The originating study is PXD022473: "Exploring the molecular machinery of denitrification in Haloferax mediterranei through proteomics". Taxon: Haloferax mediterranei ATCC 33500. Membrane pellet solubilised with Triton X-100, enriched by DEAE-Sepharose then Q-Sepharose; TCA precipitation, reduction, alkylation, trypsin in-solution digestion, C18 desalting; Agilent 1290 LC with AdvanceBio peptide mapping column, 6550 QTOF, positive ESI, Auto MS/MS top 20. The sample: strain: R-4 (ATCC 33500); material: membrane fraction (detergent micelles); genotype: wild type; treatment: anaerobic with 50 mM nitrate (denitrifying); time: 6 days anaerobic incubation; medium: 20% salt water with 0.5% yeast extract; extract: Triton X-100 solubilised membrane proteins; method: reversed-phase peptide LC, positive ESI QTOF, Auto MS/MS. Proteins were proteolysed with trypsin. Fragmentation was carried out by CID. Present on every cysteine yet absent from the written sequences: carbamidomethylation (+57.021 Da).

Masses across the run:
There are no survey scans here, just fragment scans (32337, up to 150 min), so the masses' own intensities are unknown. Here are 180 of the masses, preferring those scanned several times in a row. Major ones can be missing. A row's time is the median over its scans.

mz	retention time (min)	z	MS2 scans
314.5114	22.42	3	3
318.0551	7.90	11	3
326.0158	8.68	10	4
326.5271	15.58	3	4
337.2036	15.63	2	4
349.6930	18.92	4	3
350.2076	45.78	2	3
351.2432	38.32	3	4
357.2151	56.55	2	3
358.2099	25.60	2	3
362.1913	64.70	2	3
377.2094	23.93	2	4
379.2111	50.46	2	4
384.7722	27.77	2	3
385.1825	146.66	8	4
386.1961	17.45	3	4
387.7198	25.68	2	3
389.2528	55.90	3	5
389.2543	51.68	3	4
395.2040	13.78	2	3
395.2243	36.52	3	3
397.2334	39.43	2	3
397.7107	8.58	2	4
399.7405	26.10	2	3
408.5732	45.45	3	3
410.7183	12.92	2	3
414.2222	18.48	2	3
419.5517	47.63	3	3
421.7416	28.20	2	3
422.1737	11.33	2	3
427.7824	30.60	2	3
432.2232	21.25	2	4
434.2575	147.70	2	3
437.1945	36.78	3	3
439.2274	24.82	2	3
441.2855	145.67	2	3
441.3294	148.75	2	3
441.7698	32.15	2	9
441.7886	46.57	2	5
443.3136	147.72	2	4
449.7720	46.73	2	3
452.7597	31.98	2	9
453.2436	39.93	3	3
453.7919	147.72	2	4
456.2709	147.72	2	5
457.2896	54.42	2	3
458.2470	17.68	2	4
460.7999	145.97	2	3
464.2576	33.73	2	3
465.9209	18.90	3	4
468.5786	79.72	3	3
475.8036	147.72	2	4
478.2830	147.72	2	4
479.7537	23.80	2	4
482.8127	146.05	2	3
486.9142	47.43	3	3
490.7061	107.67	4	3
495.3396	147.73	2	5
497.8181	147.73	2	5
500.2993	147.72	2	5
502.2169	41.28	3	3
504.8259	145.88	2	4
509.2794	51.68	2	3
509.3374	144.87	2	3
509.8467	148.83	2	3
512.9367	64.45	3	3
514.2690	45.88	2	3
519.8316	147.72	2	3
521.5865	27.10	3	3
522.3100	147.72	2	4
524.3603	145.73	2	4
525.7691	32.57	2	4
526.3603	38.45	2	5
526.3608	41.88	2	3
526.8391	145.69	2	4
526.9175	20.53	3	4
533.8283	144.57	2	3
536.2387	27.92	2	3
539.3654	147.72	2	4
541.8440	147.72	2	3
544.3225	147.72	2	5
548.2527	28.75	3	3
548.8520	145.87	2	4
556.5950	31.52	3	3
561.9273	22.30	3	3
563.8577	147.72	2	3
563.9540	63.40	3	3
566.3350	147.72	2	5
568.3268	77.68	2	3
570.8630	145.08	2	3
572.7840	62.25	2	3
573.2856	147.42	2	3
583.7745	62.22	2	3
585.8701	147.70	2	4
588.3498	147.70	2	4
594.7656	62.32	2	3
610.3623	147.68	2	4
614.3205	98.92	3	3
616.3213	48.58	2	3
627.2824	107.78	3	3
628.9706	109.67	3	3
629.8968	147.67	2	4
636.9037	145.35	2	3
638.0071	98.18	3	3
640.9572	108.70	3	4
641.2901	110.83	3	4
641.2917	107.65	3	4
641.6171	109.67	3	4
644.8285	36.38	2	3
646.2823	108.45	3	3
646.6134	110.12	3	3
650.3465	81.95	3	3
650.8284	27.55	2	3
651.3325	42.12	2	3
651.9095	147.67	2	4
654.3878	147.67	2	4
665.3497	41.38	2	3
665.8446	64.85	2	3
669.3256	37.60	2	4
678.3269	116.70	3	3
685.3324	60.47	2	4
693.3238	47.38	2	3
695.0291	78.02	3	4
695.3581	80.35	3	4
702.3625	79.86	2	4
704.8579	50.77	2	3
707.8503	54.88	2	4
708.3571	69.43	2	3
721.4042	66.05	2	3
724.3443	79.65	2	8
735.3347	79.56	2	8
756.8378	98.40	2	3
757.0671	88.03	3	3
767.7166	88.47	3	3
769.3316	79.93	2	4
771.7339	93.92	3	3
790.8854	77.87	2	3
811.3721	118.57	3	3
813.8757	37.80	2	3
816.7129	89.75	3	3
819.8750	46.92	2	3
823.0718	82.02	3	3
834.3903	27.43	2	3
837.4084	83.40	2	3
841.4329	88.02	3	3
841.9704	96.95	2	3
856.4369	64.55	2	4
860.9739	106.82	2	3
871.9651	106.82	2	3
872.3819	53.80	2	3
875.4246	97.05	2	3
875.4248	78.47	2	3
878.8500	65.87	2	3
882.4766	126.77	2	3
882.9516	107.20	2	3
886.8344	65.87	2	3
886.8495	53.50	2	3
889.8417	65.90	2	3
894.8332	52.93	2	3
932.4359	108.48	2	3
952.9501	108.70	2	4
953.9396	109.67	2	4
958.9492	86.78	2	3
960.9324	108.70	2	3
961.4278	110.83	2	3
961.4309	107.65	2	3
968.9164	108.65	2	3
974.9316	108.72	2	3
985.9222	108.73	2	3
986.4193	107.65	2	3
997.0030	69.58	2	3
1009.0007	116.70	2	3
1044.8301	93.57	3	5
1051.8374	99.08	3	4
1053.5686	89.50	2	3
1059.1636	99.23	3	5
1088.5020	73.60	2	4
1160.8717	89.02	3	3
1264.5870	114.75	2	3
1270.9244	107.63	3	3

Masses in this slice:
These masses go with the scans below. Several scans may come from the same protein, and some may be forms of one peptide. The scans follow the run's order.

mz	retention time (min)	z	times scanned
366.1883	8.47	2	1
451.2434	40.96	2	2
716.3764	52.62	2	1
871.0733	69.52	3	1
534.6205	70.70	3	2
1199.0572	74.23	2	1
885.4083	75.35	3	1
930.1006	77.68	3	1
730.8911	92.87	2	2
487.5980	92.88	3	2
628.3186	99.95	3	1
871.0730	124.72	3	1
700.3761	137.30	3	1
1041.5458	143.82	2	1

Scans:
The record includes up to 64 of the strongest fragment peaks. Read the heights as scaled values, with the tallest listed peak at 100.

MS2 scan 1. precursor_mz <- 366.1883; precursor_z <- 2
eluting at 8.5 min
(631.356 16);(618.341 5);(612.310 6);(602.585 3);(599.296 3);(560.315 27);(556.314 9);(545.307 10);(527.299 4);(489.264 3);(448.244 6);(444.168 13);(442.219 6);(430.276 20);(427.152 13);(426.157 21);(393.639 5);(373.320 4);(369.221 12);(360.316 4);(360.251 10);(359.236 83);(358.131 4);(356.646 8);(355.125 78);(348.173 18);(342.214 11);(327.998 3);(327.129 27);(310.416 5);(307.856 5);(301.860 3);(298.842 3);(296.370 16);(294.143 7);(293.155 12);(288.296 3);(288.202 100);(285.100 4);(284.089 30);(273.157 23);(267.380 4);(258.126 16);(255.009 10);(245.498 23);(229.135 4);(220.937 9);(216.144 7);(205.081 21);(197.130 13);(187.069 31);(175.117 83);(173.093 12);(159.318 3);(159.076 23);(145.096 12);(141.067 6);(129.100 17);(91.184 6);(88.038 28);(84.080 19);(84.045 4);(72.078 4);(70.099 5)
Rank 1: EGDAAIR
Confidence: 0.98
Fragment ions: y1 175.117, y2 288.202, y3 359.236, y4 430.276, y5 545.307, y5^2 273.157, b2 187.069, b5 444.168, y3-NH3 342.214, y5-H2O 527.299, y6-NH3^2 293.155, b3-H2O 284.089, b4-H2O 355.125, b5-H2O 426.157, a2 159.076, imm. E-H2O 84.045, imm. D 88.038

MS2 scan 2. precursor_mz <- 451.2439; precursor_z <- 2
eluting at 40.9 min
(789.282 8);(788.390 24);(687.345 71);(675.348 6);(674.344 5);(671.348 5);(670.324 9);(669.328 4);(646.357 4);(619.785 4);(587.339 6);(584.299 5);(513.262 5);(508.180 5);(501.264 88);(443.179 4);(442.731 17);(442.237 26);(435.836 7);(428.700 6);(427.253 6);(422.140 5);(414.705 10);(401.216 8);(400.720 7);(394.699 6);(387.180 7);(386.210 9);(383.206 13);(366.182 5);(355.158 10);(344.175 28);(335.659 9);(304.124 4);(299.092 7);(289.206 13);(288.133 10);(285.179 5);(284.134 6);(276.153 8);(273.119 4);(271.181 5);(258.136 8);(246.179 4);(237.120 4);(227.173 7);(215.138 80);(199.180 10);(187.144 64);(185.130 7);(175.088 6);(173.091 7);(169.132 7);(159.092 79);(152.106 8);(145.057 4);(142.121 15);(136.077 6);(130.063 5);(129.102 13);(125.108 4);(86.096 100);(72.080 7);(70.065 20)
Rank 1: LTWPQEK
Confidence: 0.95
Fragment ions: y2 276.153, y4 501.264, y5 687.345, y5^2 344.175, y6 788.390, y6^2 394.699, b2 215.138, b3 401.216, y1-H2O 129.102, y5-H2O 669.328, y5-NH3^2 335.659, b3-H2O 383.206, a2 187.144, p-H2O^2 442.237, p-NH3^2 442.731, int TW 288.133, int PQE 355.158, imm. P 70.065, imm. L/I 86.096, imm. W 159.092

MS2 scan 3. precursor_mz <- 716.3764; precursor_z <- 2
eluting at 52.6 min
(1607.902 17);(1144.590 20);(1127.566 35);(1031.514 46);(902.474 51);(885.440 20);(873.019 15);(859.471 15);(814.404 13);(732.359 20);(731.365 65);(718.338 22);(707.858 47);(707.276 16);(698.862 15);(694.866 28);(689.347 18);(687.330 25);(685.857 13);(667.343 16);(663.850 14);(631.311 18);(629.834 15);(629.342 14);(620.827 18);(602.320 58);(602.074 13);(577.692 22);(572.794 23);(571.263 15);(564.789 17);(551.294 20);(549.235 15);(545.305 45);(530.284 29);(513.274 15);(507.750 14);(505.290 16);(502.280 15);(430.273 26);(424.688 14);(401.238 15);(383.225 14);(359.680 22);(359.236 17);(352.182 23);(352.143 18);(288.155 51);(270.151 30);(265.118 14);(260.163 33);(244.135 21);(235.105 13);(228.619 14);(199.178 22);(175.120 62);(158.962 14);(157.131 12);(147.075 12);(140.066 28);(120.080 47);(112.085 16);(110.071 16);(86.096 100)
Relative to scan 1, the neutral mass is about 700.38 Da heavier. Shared peaks include that scan's y1, y3, y4 and y5.
Rank 1: SSILEK(+43.01)EGDAAIR
Confidence: 0.90
Fragment ions: y1 175.120, y3 359.236, y4 430.273, y5 545.305, y6 602.320, y7 731.365, y8 902.474, y9 1031.514, y10 1144.590, y10^2 572.794, y11^2 629.342, b3 288.155, b4 401.238, b5 530.284, y8-NH3 885.440, y9-NH3^2 507.750, y10-NH3 1127.566, y11-NH3^2 620.827, y12-H2O^2 663.850, b4-H2O 383.225, a2 147.075, a3 260.163, p-NH3^2 707.858, imm. L/I 86.096

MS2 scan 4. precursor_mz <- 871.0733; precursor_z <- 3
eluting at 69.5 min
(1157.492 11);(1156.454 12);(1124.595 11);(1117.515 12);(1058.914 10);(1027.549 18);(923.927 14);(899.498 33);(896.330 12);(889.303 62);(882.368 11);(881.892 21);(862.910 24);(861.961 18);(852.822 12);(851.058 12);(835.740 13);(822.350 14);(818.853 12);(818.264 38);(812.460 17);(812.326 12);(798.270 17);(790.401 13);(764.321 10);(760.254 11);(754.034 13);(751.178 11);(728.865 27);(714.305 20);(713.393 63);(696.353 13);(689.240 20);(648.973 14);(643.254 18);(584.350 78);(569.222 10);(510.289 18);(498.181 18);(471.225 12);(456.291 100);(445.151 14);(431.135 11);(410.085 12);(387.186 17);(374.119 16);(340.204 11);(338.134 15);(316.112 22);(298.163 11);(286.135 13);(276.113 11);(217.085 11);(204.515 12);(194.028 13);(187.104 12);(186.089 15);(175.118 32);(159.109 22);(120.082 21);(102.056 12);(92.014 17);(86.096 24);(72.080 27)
Rank 1: ADEEEDEAPAVELGEGASVEGAPLAR
Confidence: 0.99
Fragment ions: y1 175.118, y4 456.291, y6 584.350, y7 713.393, y8 812.460, y9 899.498, y11 1027.549, y18^2 861.961, b3 316.112, b4 445.151, b7 818.264, b8 889.303, b11 1156.454, int DEE 374.119, int ASVE 387.186, int PAVEL 510.289, imm. V 72.080, imm. L/I 86.096, imm. E 102.056

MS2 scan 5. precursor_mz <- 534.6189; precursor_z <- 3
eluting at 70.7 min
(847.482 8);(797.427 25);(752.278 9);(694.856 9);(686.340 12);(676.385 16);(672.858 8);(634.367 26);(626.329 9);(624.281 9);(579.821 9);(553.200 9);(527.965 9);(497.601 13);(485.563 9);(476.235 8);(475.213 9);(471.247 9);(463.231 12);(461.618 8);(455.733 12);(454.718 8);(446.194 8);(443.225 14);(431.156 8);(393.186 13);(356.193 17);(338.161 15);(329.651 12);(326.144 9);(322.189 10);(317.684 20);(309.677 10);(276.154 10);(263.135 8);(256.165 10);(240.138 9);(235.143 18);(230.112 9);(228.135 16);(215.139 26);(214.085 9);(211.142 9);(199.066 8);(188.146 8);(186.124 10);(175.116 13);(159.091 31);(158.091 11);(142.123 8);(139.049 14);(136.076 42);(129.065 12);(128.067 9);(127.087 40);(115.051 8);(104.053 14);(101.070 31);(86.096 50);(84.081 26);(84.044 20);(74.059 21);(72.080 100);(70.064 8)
Rank 1: no confident match

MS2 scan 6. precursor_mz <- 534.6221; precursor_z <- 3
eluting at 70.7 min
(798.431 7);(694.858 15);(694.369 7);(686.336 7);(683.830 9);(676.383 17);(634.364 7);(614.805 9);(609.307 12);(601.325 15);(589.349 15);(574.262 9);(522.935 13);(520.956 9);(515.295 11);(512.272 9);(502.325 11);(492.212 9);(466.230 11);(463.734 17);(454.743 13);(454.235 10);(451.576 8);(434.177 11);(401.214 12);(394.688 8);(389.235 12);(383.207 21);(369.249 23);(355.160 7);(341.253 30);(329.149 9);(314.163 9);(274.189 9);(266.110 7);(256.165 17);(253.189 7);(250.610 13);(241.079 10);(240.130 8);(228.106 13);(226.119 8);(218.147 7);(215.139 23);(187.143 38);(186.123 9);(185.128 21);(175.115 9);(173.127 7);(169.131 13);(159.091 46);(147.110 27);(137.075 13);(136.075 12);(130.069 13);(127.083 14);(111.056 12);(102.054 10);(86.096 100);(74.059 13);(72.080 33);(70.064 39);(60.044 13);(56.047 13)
Relative to scan 2, the neutral mass is about 700.37 Da heavier. Shared peaks include that scan's b2 and b3. Moved by the same mass, divided by the ion's charge: that scan's y5^2 to 694.369 (y11^2 here).
Rank 1: LTWPQEK(+43.01)SSILEK
Confidence: 0.90
Fragment ions: y1 147.110, y1^2 74.059, y3 389.235, y4 502.325, y5 589.349, y6 676.383, y10^2 601.325, y11^2 694.369, b2 215.139, b3 401.214, b7^2 463.734, y2-NH3^2 130.069, b3-H2O 383.207, b5-NH3 609.307, b7-H2O^2 454.743, a2 187.143, int PQE 355.160, imm. S 60.044, imm. P 70.064, imm. L/I 86.096, imm. E 102.054, imm. W 159.091

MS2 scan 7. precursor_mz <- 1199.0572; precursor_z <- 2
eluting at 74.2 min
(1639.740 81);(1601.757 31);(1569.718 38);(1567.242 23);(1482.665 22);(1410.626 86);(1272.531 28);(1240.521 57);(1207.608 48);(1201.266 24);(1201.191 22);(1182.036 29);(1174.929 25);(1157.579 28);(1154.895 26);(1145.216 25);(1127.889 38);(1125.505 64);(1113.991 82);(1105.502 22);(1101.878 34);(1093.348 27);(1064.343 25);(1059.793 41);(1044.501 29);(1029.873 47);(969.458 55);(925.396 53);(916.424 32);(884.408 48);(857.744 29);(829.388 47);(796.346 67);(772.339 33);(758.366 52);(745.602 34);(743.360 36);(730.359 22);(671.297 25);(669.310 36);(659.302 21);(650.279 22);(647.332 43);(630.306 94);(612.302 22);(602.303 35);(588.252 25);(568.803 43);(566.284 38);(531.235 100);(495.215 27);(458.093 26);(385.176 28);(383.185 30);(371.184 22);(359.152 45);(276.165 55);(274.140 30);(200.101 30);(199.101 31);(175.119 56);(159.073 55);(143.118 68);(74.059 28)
Rank 1: GLTGSDVQASAGLDSLEFDEETR
Confidence: 0.99
Fragment ions: y1 175.119, y2 276.165, y6 796.346, y7 925.396, y9 1125.505, y10 1240.521, y12 1410.626, y15 1639.740, y16^2 884.408, y21^2 1113.991, b6 531.235, b7 630.306, b8 758.366, b10 916.424, b12 1044.501, b13 1157.579, b17 1601.757, y21-NH3^2 1105.502, b7-H2O 612.302, b11-H2O 969.458, a2 143.118, int QA 200.101, imm. T 74.059

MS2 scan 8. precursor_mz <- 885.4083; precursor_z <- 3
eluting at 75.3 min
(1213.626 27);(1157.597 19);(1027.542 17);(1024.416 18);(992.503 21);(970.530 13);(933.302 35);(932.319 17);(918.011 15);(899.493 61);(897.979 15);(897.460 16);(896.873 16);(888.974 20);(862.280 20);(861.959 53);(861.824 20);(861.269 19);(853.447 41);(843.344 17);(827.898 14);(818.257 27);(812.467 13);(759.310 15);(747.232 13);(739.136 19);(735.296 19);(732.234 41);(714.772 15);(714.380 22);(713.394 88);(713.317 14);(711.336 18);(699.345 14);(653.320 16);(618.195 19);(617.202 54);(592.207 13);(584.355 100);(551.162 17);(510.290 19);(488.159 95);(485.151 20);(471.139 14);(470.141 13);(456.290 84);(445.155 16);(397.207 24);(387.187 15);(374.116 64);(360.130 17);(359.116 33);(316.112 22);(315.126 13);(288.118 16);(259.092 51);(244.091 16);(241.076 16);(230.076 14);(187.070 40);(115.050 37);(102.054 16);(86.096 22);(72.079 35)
Relative to scan 4, the neutral mass is about 43.01 Da heavier. The peaks in common include that scan's y4, y6, y7, y8, y9, y11 and y18^2. Moved by the same mass: that scan's b3 to 359.116, b4 to 488.159, b7 to 861.269, b8 to 932.319.
Rank 1: (+43.01)-ADEEEDEAPAVELGEGASVEGAPLAR
Confidence: 0.90
Fragment ions: y4 456.290, y6 584.355, y7 713.394, y8 812.467, y9 899.493, y10 970.530, y11 1027.542, y13 1213.626, y18^2 861.959, y19^2 897.460, b1 115.050, b2 230.076, b3 359.116, b4 488.159, b5 617.202, b6 732.234, b7 861.269, b8 932.319, y18-NH3^2 853.447, y19-NH3^2 888.974, int GE 187.070, int GEG 244.091, int EE 259.092, int DEA 316.112, int DEE 374.116, int ASVE 387.187, int PAVE 397.207, int EDEA 445.155, int PAVEL 510.290, imm. V 72.079, imm. L/I 86.096, imm. E 102.054, b7 13C 862.280

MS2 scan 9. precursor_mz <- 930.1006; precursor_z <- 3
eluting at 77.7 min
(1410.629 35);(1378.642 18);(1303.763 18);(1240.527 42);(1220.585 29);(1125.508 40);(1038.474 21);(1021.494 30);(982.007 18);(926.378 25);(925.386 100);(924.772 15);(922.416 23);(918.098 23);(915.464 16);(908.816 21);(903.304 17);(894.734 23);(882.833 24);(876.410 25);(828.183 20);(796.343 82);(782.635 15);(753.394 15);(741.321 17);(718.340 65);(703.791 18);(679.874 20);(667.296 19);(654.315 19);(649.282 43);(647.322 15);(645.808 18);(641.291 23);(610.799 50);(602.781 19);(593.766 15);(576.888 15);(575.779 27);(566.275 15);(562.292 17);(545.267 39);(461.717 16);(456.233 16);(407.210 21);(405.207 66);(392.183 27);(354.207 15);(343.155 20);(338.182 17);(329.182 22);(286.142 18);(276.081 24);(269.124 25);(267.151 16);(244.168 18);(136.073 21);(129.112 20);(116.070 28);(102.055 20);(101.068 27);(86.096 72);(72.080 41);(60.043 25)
Rank 1: (+43.01)-YGKGLTGSDVQASAGLDSLEFDEETR
Confidence: 0.40
Alternative assignments: YGK(+43.01)GLTGSDVQASAGLDSLEFDEETR (0.35); anything else (0.25)
The fragments leave the site open.
Fragment ions (first sequence): y3 405.207, y5 649.282, y6 796.343, y7 925.386, y8 1038.474, y9 1125.508, y10 1240.527, y12 1410.629, b5 562.292, b9 922.416, b9^2 461.717, b10 1021.494, b12 1220.585, b12^2 610.799, b13^2 654.315, b14 1378.642, b15^2 718.340, b5-NH3 545.267, b11-H2O^2 566.275, b13-NH3^2 645.808, int GLTG 329.182, imm. S 60.043, imm. V 72.080, imm. L/I 86.096, imm. E 102.055, imm. R 129.112, imm. Y 136.073

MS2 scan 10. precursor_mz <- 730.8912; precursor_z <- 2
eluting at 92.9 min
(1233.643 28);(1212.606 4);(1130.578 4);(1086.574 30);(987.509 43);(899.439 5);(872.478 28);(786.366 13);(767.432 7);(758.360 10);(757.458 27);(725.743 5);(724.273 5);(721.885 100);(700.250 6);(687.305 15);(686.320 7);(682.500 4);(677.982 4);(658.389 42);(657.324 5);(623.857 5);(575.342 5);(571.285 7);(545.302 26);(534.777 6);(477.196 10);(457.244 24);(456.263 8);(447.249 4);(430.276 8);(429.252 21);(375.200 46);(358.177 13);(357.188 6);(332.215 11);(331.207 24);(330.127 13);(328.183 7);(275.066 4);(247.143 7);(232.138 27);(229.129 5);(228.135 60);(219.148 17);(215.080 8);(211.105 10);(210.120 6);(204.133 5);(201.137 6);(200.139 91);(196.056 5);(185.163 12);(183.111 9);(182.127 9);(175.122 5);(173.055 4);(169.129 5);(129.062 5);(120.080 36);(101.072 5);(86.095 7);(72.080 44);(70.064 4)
Rank 1: QVFVDDVLDVVGR
Confidence: 0.99
Fragment ions: y1 175.122, y2 232.138, y3 331.207, y4 430.276, y5 545.302, y6 658.389, y7 757.458, y8 872.478, y9 987.509, y10 1086.574, y11 1233.643, b2 228.135, b3 375.200, b10 1130.578, b2-H2O 210.120, b2-NH3 211.105, b3-H2O 357.188, b3-NH3 358.177, b4-H2O 456.263, b4-NH3 457.244, b5-H2O 571.285, b6-H2O 686.320, b6-NH3 687.305, b7-NH3 786.366, b8-NH3 899.439, b11-NH3 1212.606, a1 101.072, a2 200.139, p-H2O^2 721.885, int VF-CO 219.148, int VF 247.143, int VDD 330.127, int FVDD 477.196, imm. V 72.080, imm. L/I 86.095, imm. F 120.080

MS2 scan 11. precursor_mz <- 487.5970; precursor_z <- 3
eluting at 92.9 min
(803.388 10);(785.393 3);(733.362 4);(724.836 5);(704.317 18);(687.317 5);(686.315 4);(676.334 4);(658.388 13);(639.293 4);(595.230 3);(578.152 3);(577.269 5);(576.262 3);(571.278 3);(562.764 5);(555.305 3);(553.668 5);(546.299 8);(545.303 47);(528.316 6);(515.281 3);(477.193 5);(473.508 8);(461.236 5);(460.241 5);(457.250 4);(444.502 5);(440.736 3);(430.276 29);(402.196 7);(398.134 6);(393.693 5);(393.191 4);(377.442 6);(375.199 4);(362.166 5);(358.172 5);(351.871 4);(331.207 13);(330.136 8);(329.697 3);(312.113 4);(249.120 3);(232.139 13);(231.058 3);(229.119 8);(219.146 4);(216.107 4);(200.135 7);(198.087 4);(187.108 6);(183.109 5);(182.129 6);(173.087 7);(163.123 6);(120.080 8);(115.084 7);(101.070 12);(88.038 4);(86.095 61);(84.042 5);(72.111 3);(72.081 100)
The same neutral mass as scan 10, at another charge and at about the same time. Shared peaks include that scan's b3, y2, y3, y4, y5 and y6.
Rank 1: QVFVDDVLDVVGR
Confidence: 0.99
Fragment ions: y2 232.139, y3 331.207, y4 430.276, y5 545.303, y6 658.388, y6^2 329.697, b3 375.199, b6 704.317, b7 803.388, b3-NH3 358.172, b4-NH3 457.250, b5-H2O 571.278, b6-H2O 686.315, b7-H2O 785.393, a1 101.070, a2 200.135, int LD 229.119, int DD 231.058, int FVD 362.166, int VFVD 461.236, int FVDD 477.193, imm. V 72.081, imm. L/I 86.095, imm. D 88.038, imm. F 120.080

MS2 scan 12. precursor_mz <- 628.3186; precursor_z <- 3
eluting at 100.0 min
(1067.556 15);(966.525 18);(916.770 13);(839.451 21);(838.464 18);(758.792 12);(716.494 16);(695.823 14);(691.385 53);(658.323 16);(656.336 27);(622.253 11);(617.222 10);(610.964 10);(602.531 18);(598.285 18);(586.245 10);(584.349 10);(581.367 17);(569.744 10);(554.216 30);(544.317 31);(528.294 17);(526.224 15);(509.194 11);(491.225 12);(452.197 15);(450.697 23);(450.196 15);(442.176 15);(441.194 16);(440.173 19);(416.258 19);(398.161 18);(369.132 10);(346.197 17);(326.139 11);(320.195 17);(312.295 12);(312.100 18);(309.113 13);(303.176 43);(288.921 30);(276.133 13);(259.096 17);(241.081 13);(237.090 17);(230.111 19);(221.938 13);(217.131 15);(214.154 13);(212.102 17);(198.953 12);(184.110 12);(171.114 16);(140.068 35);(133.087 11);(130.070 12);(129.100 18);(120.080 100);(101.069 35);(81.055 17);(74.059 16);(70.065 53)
Rank 1: no peptide assigned

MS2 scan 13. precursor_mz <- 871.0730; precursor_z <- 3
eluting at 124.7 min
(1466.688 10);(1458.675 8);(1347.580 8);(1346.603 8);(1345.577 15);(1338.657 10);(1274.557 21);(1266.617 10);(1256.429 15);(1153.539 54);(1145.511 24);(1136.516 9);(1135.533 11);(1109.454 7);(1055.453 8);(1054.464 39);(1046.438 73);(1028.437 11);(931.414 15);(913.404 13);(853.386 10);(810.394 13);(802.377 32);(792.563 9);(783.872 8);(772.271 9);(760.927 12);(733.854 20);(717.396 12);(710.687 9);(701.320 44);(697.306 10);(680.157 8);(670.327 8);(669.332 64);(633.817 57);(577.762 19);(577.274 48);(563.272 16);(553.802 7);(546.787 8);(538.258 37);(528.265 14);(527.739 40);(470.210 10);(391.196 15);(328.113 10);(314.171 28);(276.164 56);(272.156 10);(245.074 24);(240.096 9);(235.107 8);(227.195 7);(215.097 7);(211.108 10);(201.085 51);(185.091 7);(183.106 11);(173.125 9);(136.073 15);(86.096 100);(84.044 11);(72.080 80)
Rank 1: TPDGPQTLEDVLAEVDETYFDTR
Confidence: 0.95
Fragment ions: y2 276.164, y3 391.196, y4 538.258, y5 701.320, y6 802.377, y7 931.414, y8 1046.438, y9 1145.511, y10 1274.557, y11 1345.577, y12 1458.675, b7 697.306, b8 810.394, b10 1054.464, b11 1153.539, b12 1266.617, b14 1466.688, y7-H2O 913.404, y8-H2O 1028.437, b11-H2O 1135.533, b11-NH3 1136.516, int AE 201.085, int ED 245.074, int LAE 314.171, imm. V 72.080, imm. E-H2O 84.044, imm. L/I 86.096, imm. Y 136.073

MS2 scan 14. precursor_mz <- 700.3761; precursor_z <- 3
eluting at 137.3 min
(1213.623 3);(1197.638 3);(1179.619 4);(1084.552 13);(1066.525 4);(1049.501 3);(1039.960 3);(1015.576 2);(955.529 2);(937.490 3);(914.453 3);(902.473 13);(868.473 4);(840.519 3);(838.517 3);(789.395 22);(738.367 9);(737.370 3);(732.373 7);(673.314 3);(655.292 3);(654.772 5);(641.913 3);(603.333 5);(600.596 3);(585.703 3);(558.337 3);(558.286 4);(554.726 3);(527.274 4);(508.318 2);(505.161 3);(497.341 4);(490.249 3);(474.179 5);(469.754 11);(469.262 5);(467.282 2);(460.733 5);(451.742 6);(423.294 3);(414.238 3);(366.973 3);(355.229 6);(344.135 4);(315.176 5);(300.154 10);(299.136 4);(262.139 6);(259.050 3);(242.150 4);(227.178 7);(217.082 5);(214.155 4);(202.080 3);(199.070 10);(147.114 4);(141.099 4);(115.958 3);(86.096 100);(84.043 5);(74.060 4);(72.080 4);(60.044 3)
Rank 1: QLLGLDDISEILGELDLDK
Confidence: 0.99
Fragment ions: y1 147.114, y1^2 74.060, y2 262.139, y4 490.249, y5 603.333, y6 732.373, y7 789.395, y8 902.473, y8^2 451.742, y9 1015.576, b2 242.150, b3 355.229, b8 868.473, b10 1084.552, b11 1197.638, y11-H2O 1213.623, b5-NH3 508.318, b7-H2O 737.370, b7-NH3 738.367, b9-H2O 937.490, b10-H2O 1066.525, b11-H2O 1179.619, a2 214.155, int SE-H2O 199.070, int SE 217.082, int LGE 300.154, imm. S 60.044, imm. E-H2O 84.043, imm. L/I 86.096

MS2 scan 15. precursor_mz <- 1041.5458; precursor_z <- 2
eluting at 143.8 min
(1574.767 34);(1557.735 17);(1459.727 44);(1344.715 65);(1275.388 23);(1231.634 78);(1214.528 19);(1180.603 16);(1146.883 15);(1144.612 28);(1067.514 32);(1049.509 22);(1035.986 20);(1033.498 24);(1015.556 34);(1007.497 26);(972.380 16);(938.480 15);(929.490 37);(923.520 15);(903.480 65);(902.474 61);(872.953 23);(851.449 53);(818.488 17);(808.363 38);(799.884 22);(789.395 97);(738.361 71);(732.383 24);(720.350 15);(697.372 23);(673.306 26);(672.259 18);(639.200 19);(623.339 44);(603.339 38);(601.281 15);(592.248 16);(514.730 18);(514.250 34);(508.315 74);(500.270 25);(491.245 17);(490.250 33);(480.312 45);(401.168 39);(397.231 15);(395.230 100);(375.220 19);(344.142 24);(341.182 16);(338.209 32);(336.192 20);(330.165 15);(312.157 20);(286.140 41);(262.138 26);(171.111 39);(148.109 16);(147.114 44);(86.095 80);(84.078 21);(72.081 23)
Against scan 14, the neutral mass is about 17.03 Da lighter. Shared peaks include scan 14's y1, y2, y4, y5, y6, y7, y8 and y9. Moved by the same mass: scan 14's b3 to 338.209, b8 to 851.449, b10 to 1067.514, b11 to 1180.603.
Rank 1: (-17.03)-QLLGLDDISEILGELDLDK
Confidence: 0.99
Fragment ions: y1 147.114, y2 262.138, y3 375.220, y4 490.250, y5 603.339, y6 732.383, y7 789.395, y8 902.474, y9 1015.556, y10 1144.612, y11 1231.634, y12 1344.715, y13 1459.727, y14 1574.767, y16^2 872.953, y17^2 929.490, b3 338.209, b4 395.230, b5 508.315, b6 623.339, b7 738.361, b8 851.449, b9 938.480, b10 1067.514, b11 1180.603, y14-NH3 1557.735, b7-H2O 720.350, b10-H2O 1049.509, int LG 171.111, int GLD 286.140, int ISE-H2O 312.157, int ISE 330.165, int LDD 344.142, int GLDD 401.168, imm. L/I 86.095, y8 13C 903.480

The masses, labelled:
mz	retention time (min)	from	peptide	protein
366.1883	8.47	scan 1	EGDAAIR	Uncharacterized protein (I3R2G0)
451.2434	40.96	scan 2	LTWPQEK	Uncharacterized protein (I3R2G0)
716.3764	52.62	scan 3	SSILEK(+43.01)EGDAAIR	Uncharacterized protein (I3R2G0)
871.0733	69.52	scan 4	ADEEEDEAPAVELGEGASVEGAPLAR	Uncharacterized protein (I3R2G0)
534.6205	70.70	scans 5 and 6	LTWPQEK(+43.01)SSILEK	Uncharacterized protein (I3R2G0)
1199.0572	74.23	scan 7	GLTGSDVQASAGLDSLEFDEETR	hflC
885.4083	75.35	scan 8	(+43.01)-ADEEEDEAPAVELGEGASVEGAPLAR	Uncharacterized protein (I3R2G0)
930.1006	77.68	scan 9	(+43.01)-YGKGLTGSDVQASAGLDSLEFDEETR (only a guess)	hflC, if the peptide is right
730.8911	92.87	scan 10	QVFVDDVLDVVGR	Uncharacterized protein (I3R2G0)
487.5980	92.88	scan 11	QVFVDDVLDVVGR	Uncharacterized protein (I3R2G0)
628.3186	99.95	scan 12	unknown	-
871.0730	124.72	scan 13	TPDGPQTLEDVLAEVDETYFDTR	Uncharacterized protein (I3R2G0)
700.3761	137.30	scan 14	QLLGLDDISEILGELDLDK	hflC
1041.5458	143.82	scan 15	(-17.03)-QLLGLDDISEILGELDLDK	hflC

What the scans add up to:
- Scans 1, 2, 3, 4, 6, 8, 10, 11 and 13: 7 peptides of Uncharacterized protein (HFX_0697, I3R2G0). These scans cover residues 2-27 and 32-87 of its 93 residues.
- Scans 7, 14 and 15: 2 peptides of Phosphoesterase (hflC, I3R0L7). These scans cover residues 338-379 of its 405 residues. Scan 9 may belong here too.